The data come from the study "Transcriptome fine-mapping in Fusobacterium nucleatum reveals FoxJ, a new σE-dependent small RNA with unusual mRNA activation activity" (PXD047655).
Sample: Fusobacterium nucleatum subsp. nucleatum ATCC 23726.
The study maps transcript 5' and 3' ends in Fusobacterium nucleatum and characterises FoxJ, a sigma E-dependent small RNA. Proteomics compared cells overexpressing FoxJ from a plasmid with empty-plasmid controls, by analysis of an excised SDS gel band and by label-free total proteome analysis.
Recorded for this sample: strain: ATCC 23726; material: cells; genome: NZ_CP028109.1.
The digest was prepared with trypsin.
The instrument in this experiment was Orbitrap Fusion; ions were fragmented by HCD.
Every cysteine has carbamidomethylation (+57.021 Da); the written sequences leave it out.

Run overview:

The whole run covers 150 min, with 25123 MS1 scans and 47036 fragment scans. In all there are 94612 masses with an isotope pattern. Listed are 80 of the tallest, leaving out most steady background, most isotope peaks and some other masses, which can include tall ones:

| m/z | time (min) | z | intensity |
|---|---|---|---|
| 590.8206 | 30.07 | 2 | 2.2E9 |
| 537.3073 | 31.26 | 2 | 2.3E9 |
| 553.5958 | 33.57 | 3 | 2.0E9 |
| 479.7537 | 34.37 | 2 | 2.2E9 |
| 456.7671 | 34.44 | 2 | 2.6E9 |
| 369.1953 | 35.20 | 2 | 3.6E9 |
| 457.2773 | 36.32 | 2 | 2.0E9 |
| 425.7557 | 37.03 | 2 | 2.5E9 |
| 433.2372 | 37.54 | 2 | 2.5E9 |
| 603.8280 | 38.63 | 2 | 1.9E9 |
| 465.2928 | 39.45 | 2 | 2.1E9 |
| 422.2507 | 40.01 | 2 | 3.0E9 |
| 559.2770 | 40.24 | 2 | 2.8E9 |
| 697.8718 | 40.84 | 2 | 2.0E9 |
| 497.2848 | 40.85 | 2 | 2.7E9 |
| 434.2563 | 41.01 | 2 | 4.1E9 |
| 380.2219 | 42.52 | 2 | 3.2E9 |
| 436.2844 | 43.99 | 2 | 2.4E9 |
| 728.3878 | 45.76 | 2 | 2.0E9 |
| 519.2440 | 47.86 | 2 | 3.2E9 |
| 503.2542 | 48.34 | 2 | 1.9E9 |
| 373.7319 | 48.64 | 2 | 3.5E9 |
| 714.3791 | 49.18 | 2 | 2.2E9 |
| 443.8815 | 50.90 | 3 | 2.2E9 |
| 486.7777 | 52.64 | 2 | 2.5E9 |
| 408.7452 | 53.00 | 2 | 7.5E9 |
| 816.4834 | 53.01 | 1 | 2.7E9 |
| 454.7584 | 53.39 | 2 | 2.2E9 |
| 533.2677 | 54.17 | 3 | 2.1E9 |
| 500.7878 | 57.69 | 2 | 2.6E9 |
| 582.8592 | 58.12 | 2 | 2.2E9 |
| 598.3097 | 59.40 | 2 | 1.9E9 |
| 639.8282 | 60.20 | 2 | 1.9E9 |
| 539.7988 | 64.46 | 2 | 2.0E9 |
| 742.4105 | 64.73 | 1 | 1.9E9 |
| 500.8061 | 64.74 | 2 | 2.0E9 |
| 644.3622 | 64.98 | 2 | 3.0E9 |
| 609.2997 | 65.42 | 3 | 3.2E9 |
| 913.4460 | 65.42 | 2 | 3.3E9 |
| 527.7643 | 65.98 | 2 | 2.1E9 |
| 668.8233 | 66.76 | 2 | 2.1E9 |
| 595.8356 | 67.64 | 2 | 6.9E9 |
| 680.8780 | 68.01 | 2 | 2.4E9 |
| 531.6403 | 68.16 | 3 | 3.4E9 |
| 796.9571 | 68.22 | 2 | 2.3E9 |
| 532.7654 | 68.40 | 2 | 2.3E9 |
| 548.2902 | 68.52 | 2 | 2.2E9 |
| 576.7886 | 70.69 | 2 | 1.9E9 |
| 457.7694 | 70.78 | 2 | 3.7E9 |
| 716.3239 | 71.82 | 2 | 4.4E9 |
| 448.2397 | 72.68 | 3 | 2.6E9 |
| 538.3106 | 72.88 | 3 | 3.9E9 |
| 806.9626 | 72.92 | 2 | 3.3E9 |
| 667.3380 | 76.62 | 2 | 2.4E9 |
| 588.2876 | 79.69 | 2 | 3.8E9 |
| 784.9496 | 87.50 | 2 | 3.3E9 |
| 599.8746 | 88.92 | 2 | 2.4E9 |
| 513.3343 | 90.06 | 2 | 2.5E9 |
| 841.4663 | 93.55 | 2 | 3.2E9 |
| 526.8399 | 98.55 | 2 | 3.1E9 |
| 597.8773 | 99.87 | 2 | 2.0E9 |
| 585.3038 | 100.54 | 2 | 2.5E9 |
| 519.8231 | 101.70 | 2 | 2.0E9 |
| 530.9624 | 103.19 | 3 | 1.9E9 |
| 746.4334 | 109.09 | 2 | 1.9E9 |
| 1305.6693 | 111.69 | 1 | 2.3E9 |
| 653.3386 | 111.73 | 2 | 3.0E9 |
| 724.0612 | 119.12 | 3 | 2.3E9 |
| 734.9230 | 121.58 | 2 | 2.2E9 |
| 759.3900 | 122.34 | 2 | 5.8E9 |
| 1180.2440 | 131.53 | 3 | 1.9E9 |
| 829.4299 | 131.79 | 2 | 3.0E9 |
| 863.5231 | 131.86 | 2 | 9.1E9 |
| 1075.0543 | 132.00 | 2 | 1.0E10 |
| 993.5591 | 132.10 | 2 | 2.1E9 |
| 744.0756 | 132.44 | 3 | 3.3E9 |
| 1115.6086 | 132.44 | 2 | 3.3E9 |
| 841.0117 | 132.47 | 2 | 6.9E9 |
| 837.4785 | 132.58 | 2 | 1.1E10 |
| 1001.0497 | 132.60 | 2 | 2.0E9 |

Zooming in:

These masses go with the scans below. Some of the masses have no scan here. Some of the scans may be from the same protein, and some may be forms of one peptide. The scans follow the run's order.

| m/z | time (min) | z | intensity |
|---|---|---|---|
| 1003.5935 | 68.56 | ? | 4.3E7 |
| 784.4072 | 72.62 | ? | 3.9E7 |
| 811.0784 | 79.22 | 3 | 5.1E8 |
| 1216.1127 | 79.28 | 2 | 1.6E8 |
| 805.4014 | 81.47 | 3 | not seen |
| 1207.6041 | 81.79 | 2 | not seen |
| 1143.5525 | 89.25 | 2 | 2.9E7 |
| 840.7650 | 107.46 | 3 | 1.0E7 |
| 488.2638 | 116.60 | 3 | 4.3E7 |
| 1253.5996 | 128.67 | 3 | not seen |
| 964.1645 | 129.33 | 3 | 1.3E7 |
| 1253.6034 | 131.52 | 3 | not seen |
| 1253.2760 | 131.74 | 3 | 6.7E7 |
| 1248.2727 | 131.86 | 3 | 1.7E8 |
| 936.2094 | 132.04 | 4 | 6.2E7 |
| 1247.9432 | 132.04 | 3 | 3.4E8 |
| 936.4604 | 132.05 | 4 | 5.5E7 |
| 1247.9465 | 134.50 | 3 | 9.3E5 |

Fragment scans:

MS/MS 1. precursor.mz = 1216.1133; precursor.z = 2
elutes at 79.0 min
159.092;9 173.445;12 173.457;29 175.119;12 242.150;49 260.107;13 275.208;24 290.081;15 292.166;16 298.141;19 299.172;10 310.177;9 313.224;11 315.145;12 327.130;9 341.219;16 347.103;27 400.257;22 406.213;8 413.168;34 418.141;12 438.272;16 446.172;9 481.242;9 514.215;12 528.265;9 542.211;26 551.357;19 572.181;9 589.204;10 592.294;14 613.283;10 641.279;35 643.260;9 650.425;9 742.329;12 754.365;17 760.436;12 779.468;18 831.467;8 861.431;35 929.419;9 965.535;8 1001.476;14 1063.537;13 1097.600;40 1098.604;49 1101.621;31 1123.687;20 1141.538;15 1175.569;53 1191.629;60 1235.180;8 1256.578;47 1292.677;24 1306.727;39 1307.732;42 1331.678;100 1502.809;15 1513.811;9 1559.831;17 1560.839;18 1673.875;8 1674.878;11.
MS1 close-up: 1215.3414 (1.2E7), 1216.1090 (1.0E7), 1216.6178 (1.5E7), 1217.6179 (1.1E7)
Putative peptide: AGIVCEGANGPITPEADEVLYKK
Probability: 0.99
Peak labels: b3 = 242.15 | y2 = 275.21 | internal PEA = 298.14 | a4 = 313.22 | b4 = 341.22 | internal CEG = 347.10 | internal PEAD = 413.17 | internal CEGA = 418.14 | y3 = 438.27 | internal VCEG = 446.17 | internal PEADE = 542.21 | y4 = 551.36 | internal PEADEV = 641.28 | y5 = 650.43 | y6 = 779.47 | b10 = 929.42 | y8 = 965.54 | y10 = 1191.63 | y11 = 1292.68 | y13 = 1502.81 | y14 = 1559.83 | y14 iso1 = 1560.84 | y15 = 1673.88 | y15 iso1 = 1674.88

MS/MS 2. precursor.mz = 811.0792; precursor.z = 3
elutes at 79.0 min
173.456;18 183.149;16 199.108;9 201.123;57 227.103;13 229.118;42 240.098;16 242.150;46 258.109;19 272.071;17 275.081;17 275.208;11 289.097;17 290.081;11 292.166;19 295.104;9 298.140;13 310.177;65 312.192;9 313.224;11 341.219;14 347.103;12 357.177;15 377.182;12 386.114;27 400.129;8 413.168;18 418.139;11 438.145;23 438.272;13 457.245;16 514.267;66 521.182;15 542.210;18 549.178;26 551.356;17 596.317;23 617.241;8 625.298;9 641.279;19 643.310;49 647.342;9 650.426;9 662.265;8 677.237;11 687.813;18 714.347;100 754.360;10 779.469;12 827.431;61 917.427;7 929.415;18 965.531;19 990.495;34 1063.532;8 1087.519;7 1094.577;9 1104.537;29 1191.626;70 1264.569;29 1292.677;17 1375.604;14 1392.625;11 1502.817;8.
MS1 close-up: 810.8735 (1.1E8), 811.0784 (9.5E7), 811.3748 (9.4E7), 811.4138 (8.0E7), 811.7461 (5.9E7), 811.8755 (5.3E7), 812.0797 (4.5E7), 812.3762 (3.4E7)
The same neutral mass as scan 1, in a different charge state and at about the same time. Shared peaks include that scan's y3, y4, y5, y6, y8, y10, y11 and y13.
Putative peptide: AGIVCEGANGPITPEADEVLYKK
Probability: 0.99
Peak labels: internal EGA-H2O = 240.10 | b3 = 242.15 | internal EGA = 258.11 | y2 = 275.21 | internal PEA = 298.14 | internal PIT = 312.19 | a4 = 313.22 | b4 = 341.22 | internal CEG = 347.10 | internal PEAD = 413.17 | internal CEGA = 418.14 | y3 = 438.27 | internal PEADE = 542.21 | y4 = 551.36 | y10++ = 596.32 | internal PEADEV = 641.28 | y5 = 650.43 | y6 = 779.47 | b10 = 929.42 | y8 = 965.53 | y9 = 1094.58 | y10 = 1191.63 | y11 = 1292.68 | y13 = 1502.82
Further peaks fit a co-eluting peptide: VEQCNYLAEGFYK (2+, m/z 810.87): b2 = 229.12 | y2 = 310.18 | b3 = 357.18 | y3 = 457.25 | y4 = 514.27 | y5 = 643.31 | y6 = 714.35 | y7 = 827.43 | y8 = 990.50 | y9 = 1104.54 | y10 = 1264.57 | y11 = 1392.63

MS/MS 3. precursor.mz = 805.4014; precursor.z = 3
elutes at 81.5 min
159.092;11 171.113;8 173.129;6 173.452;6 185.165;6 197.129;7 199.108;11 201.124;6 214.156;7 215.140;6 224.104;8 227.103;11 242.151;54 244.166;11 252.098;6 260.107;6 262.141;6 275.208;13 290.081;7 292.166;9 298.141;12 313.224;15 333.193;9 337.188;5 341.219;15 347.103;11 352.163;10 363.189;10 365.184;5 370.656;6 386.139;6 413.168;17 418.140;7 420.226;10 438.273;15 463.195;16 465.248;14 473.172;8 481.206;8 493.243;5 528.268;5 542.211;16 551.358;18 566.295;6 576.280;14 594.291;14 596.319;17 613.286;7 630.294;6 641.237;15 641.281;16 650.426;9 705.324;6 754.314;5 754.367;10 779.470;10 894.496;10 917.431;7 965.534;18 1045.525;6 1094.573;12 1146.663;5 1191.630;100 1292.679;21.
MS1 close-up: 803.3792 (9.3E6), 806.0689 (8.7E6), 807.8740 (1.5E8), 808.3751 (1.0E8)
Against scan 1, the neutral mass is about 17.03 Da lighter. Recurring here: scan 1's y2, y3, y4, y5, y6, y8, y10 and y11.
Putative peptide: AGIVCEGAN[Ammonia-loss]GPITPEADEVLYKK
Probability: 0.65
Peak labels: internal GI = 171.11 | internal IT-H2O = 197.13 | internal TP = 199.11 | a3 = 214.16 | internal IT = 215.14 | internal PE = 227.10 | b3 = 242.15 | internal N[Ammonia-loss]GP = 252.10 | internal VC = 260.11 | y2 = 275.21 | internal CE = 290.08 | internal YK = 292.17 | internal PEA = 298.14 | a4 = 313.22 | b4 = 341.22 | internal CEG = 347.10 | internal N[Ammonia-loss]GPI = 365.18 | internal PEAD = 413.17 | internal CEGA = 418.14 | y3 = 438.27 | internal PEADE = 542.21 | y4 = 551.36 | y10++ = 596.32 | b6 = 630.29 | internal PEADEV = 641.28 | y5 = 650.43 | y6 = 779.47 | y7 = 894.50 | y8 = 965.53 | y9 = 1094.57 | y10 = 1191.63 | y11 = 1292.68

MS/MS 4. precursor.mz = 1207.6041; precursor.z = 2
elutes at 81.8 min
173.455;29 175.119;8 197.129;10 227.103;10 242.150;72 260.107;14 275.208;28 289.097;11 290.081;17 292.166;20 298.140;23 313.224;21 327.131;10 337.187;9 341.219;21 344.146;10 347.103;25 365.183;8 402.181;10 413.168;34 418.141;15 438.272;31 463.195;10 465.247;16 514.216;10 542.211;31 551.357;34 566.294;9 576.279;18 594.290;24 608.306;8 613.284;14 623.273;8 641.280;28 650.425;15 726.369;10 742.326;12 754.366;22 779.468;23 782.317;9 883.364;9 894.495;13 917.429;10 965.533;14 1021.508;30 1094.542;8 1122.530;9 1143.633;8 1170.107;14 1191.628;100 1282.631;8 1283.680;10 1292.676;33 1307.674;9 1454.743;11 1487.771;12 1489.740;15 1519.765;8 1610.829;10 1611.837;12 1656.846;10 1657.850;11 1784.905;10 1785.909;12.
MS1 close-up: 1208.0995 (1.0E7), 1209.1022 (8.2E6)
Relative to scan 1, this peptide measures about 17.02 Da lighter. Shared peaks include that scan's y2, y3, y4, y5, y6, y8, y10 and y11. Moved by the same mass: that scan's y15 to 1656.85.
Putative peptide: AGIVCEGAN[Ammonia-loss]GPITPEADEVLYKK
Probability: 0.70
Peak labels: b3 = 242.15 | y2 = 275.21 | internal PEA = 298.14 | a4 = 313.22 | b4 = 341.22 | internal DEV = 344.15 | internal CEG = 347.10 | internal N[Ammonia-loss]GPI = 365.18 | internal PEAD = 413.17 | internal CEGA = 418.14 | y3 = 438.27 | internal PEADE = 542.21 | y4 = 551.36 | internal PEADEV = 641.28 | y5 = 650.43 | y6 = 779.47 | y7 = 894.50 | y8 = 965.53 | b12 = 1122.53 | y10 = 1191.63 | y11 = 1292.68 | y15 = 1656.85 | y15 iso1 = 1657.85 | y17 = 1784.91 | y17 iso1 = 1785.91

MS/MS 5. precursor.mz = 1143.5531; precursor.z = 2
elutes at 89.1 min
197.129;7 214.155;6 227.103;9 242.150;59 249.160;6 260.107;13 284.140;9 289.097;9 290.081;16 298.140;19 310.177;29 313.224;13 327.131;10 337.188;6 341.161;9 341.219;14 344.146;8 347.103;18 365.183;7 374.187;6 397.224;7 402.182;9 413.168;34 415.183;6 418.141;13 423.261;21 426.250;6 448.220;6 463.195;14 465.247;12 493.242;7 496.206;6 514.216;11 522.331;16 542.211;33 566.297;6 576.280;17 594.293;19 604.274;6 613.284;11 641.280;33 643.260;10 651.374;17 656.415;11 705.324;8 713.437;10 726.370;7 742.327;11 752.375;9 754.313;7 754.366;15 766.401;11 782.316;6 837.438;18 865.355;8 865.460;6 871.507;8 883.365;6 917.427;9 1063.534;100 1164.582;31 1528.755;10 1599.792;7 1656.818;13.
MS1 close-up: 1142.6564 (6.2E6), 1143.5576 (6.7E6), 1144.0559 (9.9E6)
Relative to scan 1, this peptide measures about 145.12 Da lighter. The peaks in common include that scan's b3 and b4. Shifted by that mass: scan 1's y15 to 1528.76 (y14 here).
Putative peptide: AGIVCEGAN[Ammonia-loss]GPITPEADEVLYK
Probability: 0.70
Peak labels: a3 = 214.16 | b3 = 242.15 | internal PEA = 298.14 | y2 = 310.18 | a4 = 313.22 | b4 = 341.22 | internal DEV = 344.15 | internal CEG = 347.10 | internal N[Ammonia-loss]GPI = 365.18 | internal PEAD = 413.17 | internal ADEV = 415.18 | internal CEGA = 418.14 | y3 = 423.26 | y4 = 522.33 | internal PEADE = 542.21 | internal PEADEV = 641.28 | y5 = 651.37 | y6 = 766.40 | y7 = 837.44 | y9 = 1063.53 | y10 = 1164.58 | y14 = 1528.76 | y15 = 1599.79 | y16 = 1656.82

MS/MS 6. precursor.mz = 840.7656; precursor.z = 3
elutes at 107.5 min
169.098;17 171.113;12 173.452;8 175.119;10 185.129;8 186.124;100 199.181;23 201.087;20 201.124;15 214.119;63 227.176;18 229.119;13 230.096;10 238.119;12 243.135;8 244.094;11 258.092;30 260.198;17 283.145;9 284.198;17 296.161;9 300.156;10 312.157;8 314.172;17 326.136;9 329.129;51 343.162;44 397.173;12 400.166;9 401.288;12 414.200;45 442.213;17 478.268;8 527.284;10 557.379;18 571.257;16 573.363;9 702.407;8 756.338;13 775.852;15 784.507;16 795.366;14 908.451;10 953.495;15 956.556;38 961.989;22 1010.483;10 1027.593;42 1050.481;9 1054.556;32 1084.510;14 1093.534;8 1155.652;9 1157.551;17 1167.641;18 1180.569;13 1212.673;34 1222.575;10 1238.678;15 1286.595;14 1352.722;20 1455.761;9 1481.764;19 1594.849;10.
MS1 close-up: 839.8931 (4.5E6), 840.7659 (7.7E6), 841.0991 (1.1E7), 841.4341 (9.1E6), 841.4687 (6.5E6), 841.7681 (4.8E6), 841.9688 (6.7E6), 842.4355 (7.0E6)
Putative peptide: NVEAIAPCALENAITNHEAELIK
Probability: 0.99
Peak labels: a2 = 186.12 | b2 = 214.12 | y2 = 260.20 | internal EAI-H2O = 296.16 | internal VEA = 300.16 | internal EAI = 314.17 | b3-NH3 = 326.14 | internal APC = 329.13 | b3 = 343.16 | b4-NH3 = 397.17 | internal APCA = 400.17 | b4 = 414.20 | internal IAPC = 442.21 | b5 = 527.28 | internal PCALE = 571.26 | y5 = 573.36 | y6 = 702.41 | y17++ = 961.99 | y9 = 1054.56 | y10 = 1167.64 | y11 = 1238.68 | y12 = 1352.72 | y13 = 1481.76 | y14 = 1594.85

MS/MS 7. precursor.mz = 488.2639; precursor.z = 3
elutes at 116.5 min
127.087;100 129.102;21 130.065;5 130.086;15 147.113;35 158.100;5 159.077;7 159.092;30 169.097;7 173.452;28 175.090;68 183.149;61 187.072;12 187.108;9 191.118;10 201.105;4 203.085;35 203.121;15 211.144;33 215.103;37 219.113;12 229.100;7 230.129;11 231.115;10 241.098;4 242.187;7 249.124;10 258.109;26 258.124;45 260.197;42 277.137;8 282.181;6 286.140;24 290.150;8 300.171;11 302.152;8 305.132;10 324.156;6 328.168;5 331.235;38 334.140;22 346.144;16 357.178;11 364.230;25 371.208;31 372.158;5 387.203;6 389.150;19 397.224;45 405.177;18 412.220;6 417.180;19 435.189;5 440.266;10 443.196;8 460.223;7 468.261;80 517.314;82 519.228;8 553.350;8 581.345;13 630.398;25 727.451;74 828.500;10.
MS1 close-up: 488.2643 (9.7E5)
Putative peptide: AMVDAFTPIWALK
Probability: 0.99
Peak labels: y1-H2O = 129.10 | y1-NH3 = 130.09 | y1 = 147.11 | W immonium = 159.09 | a2 = 175.09 | b2 = 203.09 | y2-H2O = 242.19 | y2 = 260.20 | internal VDA = 286.14 | b3 = 302.15 | y3 = 331.24 | internal DAF = 334.14 | internal MVD = 346.14 | y6++ = 364.23 | internal IWA = 371.21 | internal PIW = 397.22 | b4 = 417.18 | internal DAFT = 435.19 | internal PIWA = 468.26 | y4 = 517.31 | internal PIWAL = 581.35 | y5 = 630.40 | y6 = 727.45 | y7 = 828.50

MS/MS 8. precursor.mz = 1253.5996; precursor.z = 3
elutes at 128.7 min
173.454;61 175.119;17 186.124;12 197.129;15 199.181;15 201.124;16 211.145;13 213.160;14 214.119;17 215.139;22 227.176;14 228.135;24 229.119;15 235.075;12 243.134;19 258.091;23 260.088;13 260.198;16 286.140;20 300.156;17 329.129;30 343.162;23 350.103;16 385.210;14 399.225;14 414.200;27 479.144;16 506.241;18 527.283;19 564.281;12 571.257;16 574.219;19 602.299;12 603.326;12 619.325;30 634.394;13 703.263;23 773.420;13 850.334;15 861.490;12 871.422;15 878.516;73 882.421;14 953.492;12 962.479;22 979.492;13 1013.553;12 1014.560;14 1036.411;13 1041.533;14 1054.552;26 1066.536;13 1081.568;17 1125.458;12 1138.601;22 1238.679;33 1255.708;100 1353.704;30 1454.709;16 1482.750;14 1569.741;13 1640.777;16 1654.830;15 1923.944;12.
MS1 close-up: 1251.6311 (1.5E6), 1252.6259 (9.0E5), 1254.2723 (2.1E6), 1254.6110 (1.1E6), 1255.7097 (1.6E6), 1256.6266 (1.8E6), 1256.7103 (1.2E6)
Putative peptide: ELSM[Oxidation]DEFWALNVEAIAPCALEN[Deamidated]AITNHEAELIK
Probability: 0.45
Not ruled out: EISM[Oxidation]DEFWALNVEAIAPCALEN[Deamidated]AITNHEAELIK (0.45)
Peak labels (best match): a2 = 215.14 | b2 = 243.13 | y2 = 260.20 | internal VEA = 300.16 | internal APC = 329.13 | internal NVE = 343.16 | internal SM[Oxidation]D = 350.10 | internal EAIA = 385.21 | internal NVEA = 414.20 | internal SM[Oxidation]DE = 479.14 | internal PCALE = 571.26 | b5-H2O = 574.22 | b6-H2O = 703.26 | b7-H2O = 850.33 | y17++ = 962.48 | b8-H2O = 1036.41 | y9 = 1054.55 | b9 = 1125.46 | y11 = 1238.68 | y12 = 1353.70 | y13 = 1482.75 | y17 = 1923.94

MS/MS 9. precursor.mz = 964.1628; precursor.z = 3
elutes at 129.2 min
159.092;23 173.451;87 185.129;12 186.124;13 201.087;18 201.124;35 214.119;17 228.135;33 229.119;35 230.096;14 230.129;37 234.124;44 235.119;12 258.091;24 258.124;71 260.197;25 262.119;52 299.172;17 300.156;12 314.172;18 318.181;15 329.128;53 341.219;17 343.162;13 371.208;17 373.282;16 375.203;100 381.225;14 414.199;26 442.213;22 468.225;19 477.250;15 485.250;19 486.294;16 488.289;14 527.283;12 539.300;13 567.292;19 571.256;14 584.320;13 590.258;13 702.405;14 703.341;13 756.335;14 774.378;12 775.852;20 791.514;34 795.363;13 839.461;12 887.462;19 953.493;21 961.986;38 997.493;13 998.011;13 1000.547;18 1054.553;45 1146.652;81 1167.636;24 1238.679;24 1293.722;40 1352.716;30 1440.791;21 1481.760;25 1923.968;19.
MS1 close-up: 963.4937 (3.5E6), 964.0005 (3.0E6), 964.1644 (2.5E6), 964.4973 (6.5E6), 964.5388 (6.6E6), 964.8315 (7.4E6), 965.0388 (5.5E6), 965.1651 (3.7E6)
Against scan 6, this peptide measures about 370.19 Da heavier. Recurring here: scan 6's y2, y6, y9, y10, y11, y12, y13 and y17++. Moved by the same mass: that scan's b2 to 584.32 (b5 here).
Putative peptide: WALNVEAIAPCALENAITNHEAELIK
Probability: 0.99
Peak labels: W immonium = 159.09 | a2 = 230.13 | b2 = 258.12 | y2 = 260.20 | internal ALN = 299.17 | internal VEA = 300.16 | internal EAI = 314.17 | internal APC = 329.13 | internal NVE = 343.16 | b3 = 371.21 | y3 = 373.28 | internal NVEA = 414.20 | internal IAPC = 442.21 | b4-NH3 = 468.23 | y8++ = 477.25 | b4 = 485.25 | b5-NH3 = 567.29 | internal PCALE = 571.26 | b5 = 584.32 | y6 = 702.41 | y7 = 839.46 | y17++ = 961.99 | y18++ = 997.49 | y9 = 1054.55 | y10 = 1167.64 | y11 = 1238.68 | y12 = 1352.72 | y13 = 1481.76

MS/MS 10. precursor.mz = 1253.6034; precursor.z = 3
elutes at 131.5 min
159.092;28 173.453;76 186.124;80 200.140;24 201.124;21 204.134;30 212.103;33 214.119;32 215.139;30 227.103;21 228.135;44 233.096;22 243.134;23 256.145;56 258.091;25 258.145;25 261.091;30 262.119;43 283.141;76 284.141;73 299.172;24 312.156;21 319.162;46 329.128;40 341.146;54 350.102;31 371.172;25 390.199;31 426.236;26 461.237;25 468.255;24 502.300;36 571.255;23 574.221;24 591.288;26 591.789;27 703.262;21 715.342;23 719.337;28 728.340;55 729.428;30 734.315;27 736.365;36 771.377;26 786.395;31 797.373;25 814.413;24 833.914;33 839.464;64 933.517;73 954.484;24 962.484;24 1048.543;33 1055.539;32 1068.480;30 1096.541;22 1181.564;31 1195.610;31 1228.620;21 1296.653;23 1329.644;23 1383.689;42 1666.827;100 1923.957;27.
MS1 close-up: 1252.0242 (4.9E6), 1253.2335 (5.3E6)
Putative peptide: ELSM[Oxidation]DEFWALNVEAIAPCALENAITN[Deamidated]HEAELIK
Probability: 0.30
Not ruled out: EISM[Oxidation]DEFWALNVEAIAPCALENAITN[Deamidated]HEAELIK (0.30)
Peak labels (best match): W immonium = 159.09 | a2 = 215.14 | b2 = 243.13 | b3-H2O = 312.16 | b5-H2O = 574.22 | b6-H2O = 703.26 | y7 = 839.46 | y8 = 954.48 | y17++ = 962.48 | y9 = 1055.54 | y22-NH3++ = 1195.61 | y17 = 1923.96

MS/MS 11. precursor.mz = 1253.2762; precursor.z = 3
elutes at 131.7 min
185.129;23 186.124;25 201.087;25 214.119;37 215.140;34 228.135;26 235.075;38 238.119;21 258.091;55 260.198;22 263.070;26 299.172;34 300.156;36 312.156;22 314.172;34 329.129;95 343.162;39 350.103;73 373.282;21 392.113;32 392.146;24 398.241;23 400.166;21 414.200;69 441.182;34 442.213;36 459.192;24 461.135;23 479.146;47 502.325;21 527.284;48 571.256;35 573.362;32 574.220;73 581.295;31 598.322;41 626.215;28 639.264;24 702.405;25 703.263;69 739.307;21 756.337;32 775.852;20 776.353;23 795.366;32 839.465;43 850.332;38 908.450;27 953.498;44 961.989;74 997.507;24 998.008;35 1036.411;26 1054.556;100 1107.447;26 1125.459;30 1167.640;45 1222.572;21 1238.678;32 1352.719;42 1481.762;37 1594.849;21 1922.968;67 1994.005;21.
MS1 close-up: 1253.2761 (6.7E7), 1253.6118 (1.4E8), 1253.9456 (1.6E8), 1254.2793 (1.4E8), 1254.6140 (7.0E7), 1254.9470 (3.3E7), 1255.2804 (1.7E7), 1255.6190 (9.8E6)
Putative peptide: ELSM[Oxidation]DEFWALNVEAIAPCALENAITNHEAELIK
Probability: 0.50
Not ruled out: EISM[Oxidation]DEFWALNVEAIAPCALENAITNHEAELIK (0.50)
Peak labels (best match): internal AL = 185.13 | internal NV-CO = 186.12 | internal EA = 201.09 | internal NV = 214.12 | a2 = 215.14 | internal LN = 228.14 | internal SM[Oxidation] = 235.08 | internal PC = 258.09 | y2 = 260.20 | internal M[Oxidation]D = 263.07 | internal ALN = 299.17 | internal VEA = 300.16 | b3-H2O = 312.16 | internal EAI = 314.17 | internal APC = 329.13 | internal NVE = 343.16 | internal SM[Oxidation]D = 350.10 | y3 = 373.28 | internal M[Oxidation]DE = 392.11 | internal DEF = 392.15 | internal ALNV = 398.24 | internal APCA = 400.17 | internal NVEA = 414.20 | internal IAPC = 442.21 | b4-H2O = 459.19 | internal SM[Oxidation]DE = 479.15 | y4 = 502.33 | internal PCALE = 571.26 | y5 = 573.36 | b5-H2O = 574.22 | y6 = 702.41 | b6-H2O = 703.26 | y7 = 839.47 | b7-H2O = 850.33 | y17++ = 961.99 | y18++ = 997.51 | y18++ iso1 = 998.01 | b8-H2O = 1036.41 | y9 = 1054.56 | b9-H2O = 1107.45 | b9 = 1125.46 | y10 = 1167.64 | y11 = 1238.68 | y12 = 1352.72 | y13 = 1481.76 | y14 = 1594.85 | y17 = 1922.97 | y18 = 1994.01

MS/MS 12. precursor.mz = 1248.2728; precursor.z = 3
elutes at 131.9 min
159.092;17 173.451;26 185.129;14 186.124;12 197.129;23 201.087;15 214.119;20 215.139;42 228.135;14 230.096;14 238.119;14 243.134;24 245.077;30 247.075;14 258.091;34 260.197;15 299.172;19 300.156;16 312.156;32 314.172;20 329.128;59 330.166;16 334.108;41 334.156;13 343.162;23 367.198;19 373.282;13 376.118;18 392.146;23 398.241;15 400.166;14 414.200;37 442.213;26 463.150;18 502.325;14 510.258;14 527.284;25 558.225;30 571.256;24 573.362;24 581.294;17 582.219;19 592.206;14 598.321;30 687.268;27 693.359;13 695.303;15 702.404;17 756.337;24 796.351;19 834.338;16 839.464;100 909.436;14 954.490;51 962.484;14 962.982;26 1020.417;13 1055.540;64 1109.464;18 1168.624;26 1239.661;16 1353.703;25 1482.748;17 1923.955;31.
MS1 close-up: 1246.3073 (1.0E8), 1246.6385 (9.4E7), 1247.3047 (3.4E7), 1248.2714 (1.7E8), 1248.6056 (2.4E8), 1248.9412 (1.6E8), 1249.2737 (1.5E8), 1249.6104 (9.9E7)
Putative peptide: ELSMDEFWALNVEAIAPCALENAITN[Deamidated]HEAELIK
Probability: 0.50
Not ruled out: EISMDEFWALNVEAIAPCALENAITN[Deamidated]HEAELIK (0.50)
Peak labels (best match): W immonium = 159.09 | internal AL = 185.13 | internal NV-CO = 186.12 | internal EA = 201.09 | internal NV = 214.12 | a2 = 215.14 | internal LN = 228.14 | internal PC-CO = 230.10 | b2 = 243.13 | internal DE = 245.08 | internal MD = 247.08 | internal PC = 258.09 | y2 = 260.20 | internal ALN = 299.17 | internal VEA = 300.16 | b3-H2O = 312.16 | internal EAI = 314.17 | internal APC = 329.13 | b3 = 330.17 | internal SMD = 334.11 | internal FW = 334.16 | internal NVE = 343.16 | y3 = 373.28 | internal MDE = 376.12 | internal DEF = 392.15 | internal ALNV = 398.24 | internal APCA = 400.17 | internal NVEA = 414.20 | internal IAPC = 442.21 | internal SMDE = 463.15 | y4 = 502.33 | b5-H2O = 558.23 | internal PCALE = 571.26 | y5 = 573.36 | b6-H2O = 687.27 | y6 = 702.40 | b7-H2O = 834.34 | y7 = 839.46 | y8 = 954.49 | y17++ = 962.48 | y17++ iso1 = 962.98 | b8-H2O = 1020.42 | y9 = 1055.54 | b9 = 1109.46 | y10 = 1168.62 | y11 = 1239.66 | y12 = 1353.70 | y13 = 1482.75 | y17 = 1923.96

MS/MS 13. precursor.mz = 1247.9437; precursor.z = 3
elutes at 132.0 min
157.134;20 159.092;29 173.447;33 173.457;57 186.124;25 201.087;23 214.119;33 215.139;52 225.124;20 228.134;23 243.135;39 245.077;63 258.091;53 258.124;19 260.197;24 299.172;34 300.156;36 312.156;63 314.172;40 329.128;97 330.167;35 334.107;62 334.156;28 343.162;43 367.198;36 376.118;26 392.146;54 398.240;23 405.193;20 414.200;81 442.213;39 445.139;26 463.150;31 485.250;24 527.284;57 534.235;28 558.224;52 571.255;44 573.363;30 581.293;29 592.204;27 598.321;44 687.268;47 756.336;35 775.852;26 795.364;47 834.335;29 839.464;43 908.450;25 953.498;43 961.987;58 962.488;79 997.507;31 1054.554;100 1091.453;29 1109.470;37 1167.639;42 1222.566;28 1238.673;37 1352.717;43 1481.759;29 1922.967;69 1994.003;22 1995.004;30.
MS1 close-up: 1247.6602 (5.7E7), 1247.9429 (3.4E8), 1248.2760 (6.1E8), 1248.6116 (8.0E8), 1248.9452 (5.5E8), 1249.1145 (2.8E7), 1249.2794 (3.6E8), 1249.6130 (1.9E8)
Putative peptide: ELSMDEFWALNVEAIAPCALENAITNHEAELIK
Probability: 0.45
Not ruled out: EISMDEFWALNVEAIAPCALENAITNHEAELIK (0.45)
Peak labels (best match): W immonium = 159.09 | internal NV-CO = 186.12 | internal EA = 201.09 | internal NV = 214.12 | a2 = 215.14 | b2-H2O = 225.12 | internal LN = 228.13 | b2 = 243.14 | internal DE = 245.08 | internal PC = 258.09 | internal WA = 258.12 | y2 = 260.20 | internal ALN = 299.17 | internal VEA = 300.16 | b3-H2O = 312.16 | internal EAI = 314.17 | internal APC = 329.13 | b3 = 330.17 | internal SMD = 334.11 | internal FW = 334.16 | internal NVE = 343.16 | internal MDE = 376.12 | internal DEF = 392.15 | internal ALNV = 398.24 | internal FWA = 405.19 | internal NVEA = 414.20 | internal IAPC = 442.21 | internal SMDE = 463.15 | internal WALN = 485.25 | internal EFWA = 534.24 | b5-H2O = 558.22 | internal PCALE = 571.26 | y5 = 573.36 | b6-H2O = 687.27 | b7-H2O = 834.34 | y7 = 839.46 | y8 = 953.50 | y17++ = 961.99 | y17++ iso1 = 962.49 | y18++ = 997.51 | y9 = 1054.55 | b9-H2O = 1091.45 | b9 = 1109.47 | y10 = 1167.64 | y11 = 1238.67 | y12 = 1352.72 | y13 = 1481.76 | y17 = 1922.97 | y18 = 1994.00 | y18 iso1 = 1995.00

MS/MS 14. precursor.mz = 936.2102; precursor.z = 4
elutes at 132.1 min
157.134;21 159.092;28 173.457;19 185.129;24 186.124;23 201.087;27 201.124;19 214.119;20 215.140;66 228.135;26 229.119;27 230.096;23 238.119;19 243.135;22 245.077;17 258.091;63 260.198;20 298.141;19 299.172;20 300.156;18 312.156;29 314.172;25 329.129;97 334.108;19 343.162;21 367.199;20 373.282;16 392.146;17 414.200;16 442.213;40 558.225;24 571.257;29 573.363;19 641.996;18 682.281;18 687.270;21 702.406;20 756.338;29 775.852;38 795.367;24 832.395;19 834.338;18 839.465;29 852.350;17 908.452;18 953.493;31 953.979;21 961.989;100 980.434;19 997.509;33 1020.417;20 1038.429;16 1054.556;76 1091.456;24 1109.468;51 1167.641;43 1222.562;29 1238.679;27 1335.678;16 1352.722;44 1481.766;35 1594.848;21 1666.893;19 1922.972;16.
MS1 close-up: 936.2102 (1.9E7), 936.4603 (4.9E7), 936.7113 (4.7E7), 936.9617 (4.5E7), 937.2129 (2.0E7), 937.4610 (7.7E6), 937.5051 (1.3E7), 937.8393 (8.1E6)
Putative peptide: ELSMDEFWALNVEAIAPCALENAITNHEAELIK
Probability: 0.50
Not ruled out: EISMDEFWALNVEAIAPCALENAITNHEAELIK (0.50)
Peak labels (best match): internal AL-CO = 157.13 | W immonium = 159.09 | internal AL = 185.13 | internal NV-CO = 186.12 | internal EA = 201.09 | internal LS = 201.12 | internal NV = 214.12 | a2 = 215.14 | internal LN = 228.14 | internal VE = 229.12 | internal PC-CO = 230.10 | b2 = 243.14 | internal DE = 245.08 | internal PC = 258.09 | y2 = 260.20 | internal ALN = 299.17 | internal VEA = 300.16 | b3-H2O = 312.16 | internal EAI = 314.17 | internal APC = 329.13 | internal SMD = 334.11 | internal NVE = 343.16 | y3 = 373.28 | internal DEF = 392.15 | internal NVEA = 414.20 | internal IAPC = 442.21 | b5-H2O = 558.23 | internal PCALE = 571.26 | y5 = 573.36 | b6-H2O = 687.27 | y6 = 702.41 | b7-H2O = 834.34 | y7 = 839.47 | b7 = 852.35 | y17++ = 961.99 | y18++ = 997.51 | b8-H2O = 1020.42 | b8 = 1038.43 | y9 = 1054.56 | b9-H2O = 1091.46 | b9 = 1109.47 | y10 = 1167.64 | y11 = 1238.68 | y12 = 1352.72 | y13 = 1481.77 | y14 = 1594.85 | y17 = 1922.97

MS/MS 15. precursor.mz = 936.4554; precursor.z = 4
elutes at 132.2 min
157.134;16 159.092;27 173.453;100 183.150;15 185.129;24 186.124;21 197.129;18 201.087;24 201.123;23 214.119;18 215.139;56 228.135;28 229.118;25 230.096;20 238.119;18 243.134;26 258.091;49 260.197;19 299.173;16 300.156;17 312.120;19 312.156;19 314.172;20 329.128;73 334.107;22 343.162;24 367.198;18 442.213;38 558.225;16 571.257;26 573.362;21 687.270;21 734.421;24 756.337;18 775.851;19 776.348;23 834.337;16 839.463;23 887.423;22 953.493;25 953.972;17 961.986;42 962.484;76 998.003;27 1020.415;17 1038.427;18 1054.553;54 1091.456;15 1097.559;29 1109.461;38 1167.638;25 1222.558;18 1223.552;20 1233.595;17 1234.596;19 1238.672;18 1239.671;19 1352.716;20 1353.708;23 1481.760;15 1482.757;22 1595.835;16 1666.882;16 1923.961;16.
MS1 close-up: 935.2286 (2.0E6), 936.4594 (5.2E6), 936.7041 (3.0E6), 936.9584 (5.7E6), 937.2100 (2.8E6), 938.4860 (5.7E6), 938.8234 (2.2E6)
Putative peptide: ELSMDEFWALNVEAIAPCALEN[Deamidated]AITNHEAELIK
Probability: 0.45
Not ruled out: EISMDEFWALNVEAIAPCALEN[Deamidated]AITNHEAELIK (0.45)
Peak labels (best match): internal AL-CO = 157.13 | W immonium = 159.09 | internal AL = 185.13 | internal NV-CO = 186.12 | internal EA = 201.09 | internal LS = 201.12 | internal NV = 214.12 | a2 = 215.14 | internal LN = 228.14 | internal VE = 229.12 | internal PC-CO = 230.10 | b2 = 243.13 | internal PC = 258.09 | y2 = 260.20 | internal ALN = 299.17 | internal VEA = 300.16 | b3-H2O = 312.16 | internal EAI = 314.17 | internal APC = 329.13 | internal SMD = 334.11 | internal NVE = 343.16 | internal IAPC = 442.21 | b5-H2O = 558.23 | internal PCALE = 571.26 | y5 = 573.36 | b6-H2O = 687.27 | b7-H2O = 834.34 | y7 = 839.46 | y8 = 953.49 | y17-NH3++ = 953.97 | y17++ = 962.48 | y18++ = 998.00 | b8-H2O = 1020.42 | b8 = 1038.43 | y9 = 1054.55 | b9-H2O = 1091.46 | b9 = 1109.46 | y10 = 1167.64 | b10 = 1222.56 | b10 iso1 = 1223.55 | y11 = 1238.67 | y11 iso1 = 1239.67 | y12 = 1353.71 | y13 = 1482.76 | y14 = 1595.84 | y15 = 1666.88 | y17 = 1923.96

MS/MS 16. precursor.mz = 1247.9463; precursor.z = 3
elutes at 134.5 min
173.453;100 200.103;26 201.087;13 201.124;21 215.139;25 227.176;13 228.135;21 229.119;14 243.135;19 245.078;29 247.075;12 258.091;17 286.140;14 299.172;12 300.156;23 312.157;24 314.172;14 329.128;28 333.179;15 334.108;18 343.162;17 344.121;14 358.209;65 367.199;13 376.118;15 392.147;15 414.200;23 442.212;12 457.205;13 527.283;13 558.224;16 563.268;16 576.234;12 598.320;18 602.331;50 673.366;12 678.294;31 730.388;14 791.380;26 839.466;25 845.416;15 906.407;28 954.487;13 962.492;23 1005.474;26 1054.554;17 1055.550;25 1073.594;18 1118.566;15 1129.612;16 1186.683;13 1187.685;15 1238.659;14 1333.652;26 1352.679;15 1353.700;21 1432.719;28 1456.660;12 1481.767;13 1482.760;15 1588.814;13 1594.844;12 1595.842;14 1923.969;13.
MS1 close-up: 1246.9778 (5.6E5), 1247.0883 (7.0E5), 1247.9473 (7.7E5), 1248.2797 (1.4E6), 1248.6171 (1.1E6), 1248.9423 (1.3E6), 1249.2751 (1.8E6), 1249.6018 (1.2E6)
Putative peptide: ELSMDEFWALNVEAIAPCALENAITNHEAELIK
Probability: 0.45
Not ruled out: EISMDEFWALNVEAIAPCALENAITNHEAELIK (0.45)
Peak labels (best match): a2 = 215.14 | b2 = 243.14 | b3-H2O = 312.16 | b5-H2O = 558.22 | b5 = 576.23 | y7 = 839.47 | y9 = 1054.55 | y11 = 1238.66 | y13 = 1481.77 | y13 iso1 = 1482.76 | y14 = 1594.84 | y14 iso1 = 1595.84

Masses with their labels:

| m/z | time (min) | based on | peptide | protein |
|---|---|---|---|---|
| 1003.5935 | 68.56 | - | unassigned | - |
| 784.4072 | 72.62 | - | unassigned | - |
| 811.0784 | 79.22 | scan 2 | AGIVCEGANGPITPEADEVLYKK | gluD |
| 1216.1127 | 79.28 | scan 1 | AGIVCEGANGPITPEADEVLYKK | gluD |
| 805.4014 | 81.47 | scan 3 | AGIVCEGAN[Ammonia-loss]GPITPEADEVLYKK (uncertain) | gluD, if the peptide is right |
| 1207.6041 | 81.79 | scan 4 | AGIVCEGAN[Ammonia-loss]GPITPEADEVLYKK (uncertain) | gluD, if the peptide is right |
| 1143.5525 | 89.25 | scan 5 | AGIVCEGAN[Ammonia-loss]GPITPEADEVLYK (uncertain) | gluD, if the peptide is right |
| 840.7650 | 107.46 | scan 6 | NVEAIAPCALENAITNHEAELIK | gluD |
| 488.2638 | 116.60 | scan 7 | AMVDAFTPIWALK | gluD |
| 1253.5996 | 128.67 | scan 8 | ELSM[Oxidation]DEFWALNVEAIAPCALEN[Deamidated]AITNHEAELIK (I or L uncertain) | gluD |
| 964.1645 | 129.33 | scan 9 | WALNVEAIAPCALENAITNHEAELIK | gluD |
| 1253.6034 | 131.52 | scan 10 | ELSM[Oxidation]DEFWALNVEAIAPCALENAITN[Deamidated]HEAELIK (only a guess) | gluD, if the peptide is right |
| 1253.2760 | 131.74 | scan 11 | ELSM[Oxidation]DEFWALNVEAIAPCALENAITNHEAELIK (I or L uncertain) | gluD |
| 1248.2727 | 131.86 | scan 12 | ELSMDEFWALNVEAIAPCALENAITN[Deamidated]HEAELIK (I or L uncertain) | gluD |
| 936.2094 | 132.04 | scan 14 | ELSMDEFWALNVEAIAPCALENAITNHEAELIK (I or L uncertain) | gluD |
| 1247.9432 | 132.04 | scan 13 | ELSMDEFWALNVEAIAPCALENAITNHEAELIK (I or L uncertain) | gluD |
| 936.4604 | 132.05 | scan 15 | ELSMDEFWALNVEAIAPCALEN[Deamidated]AITNHEAELIK (I or L uncertain) | gluD |
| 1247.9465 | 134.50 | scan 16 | ELSMDEFWALNVEAIAPCALENAITNHEAELIK (I or L uncertain) | gluD |

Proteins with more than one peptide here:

- Scans 1, 2, 6, 7, 8, 9, 11, 12, 13, 14, 15 and 16: 5 peptides of Glutamate dehydrogenase (gluD, D5RE87). These scans cover residues 281-336 and 379-391 of its 425 residues. Scans 3, 4, 5 and 10 may belong here too.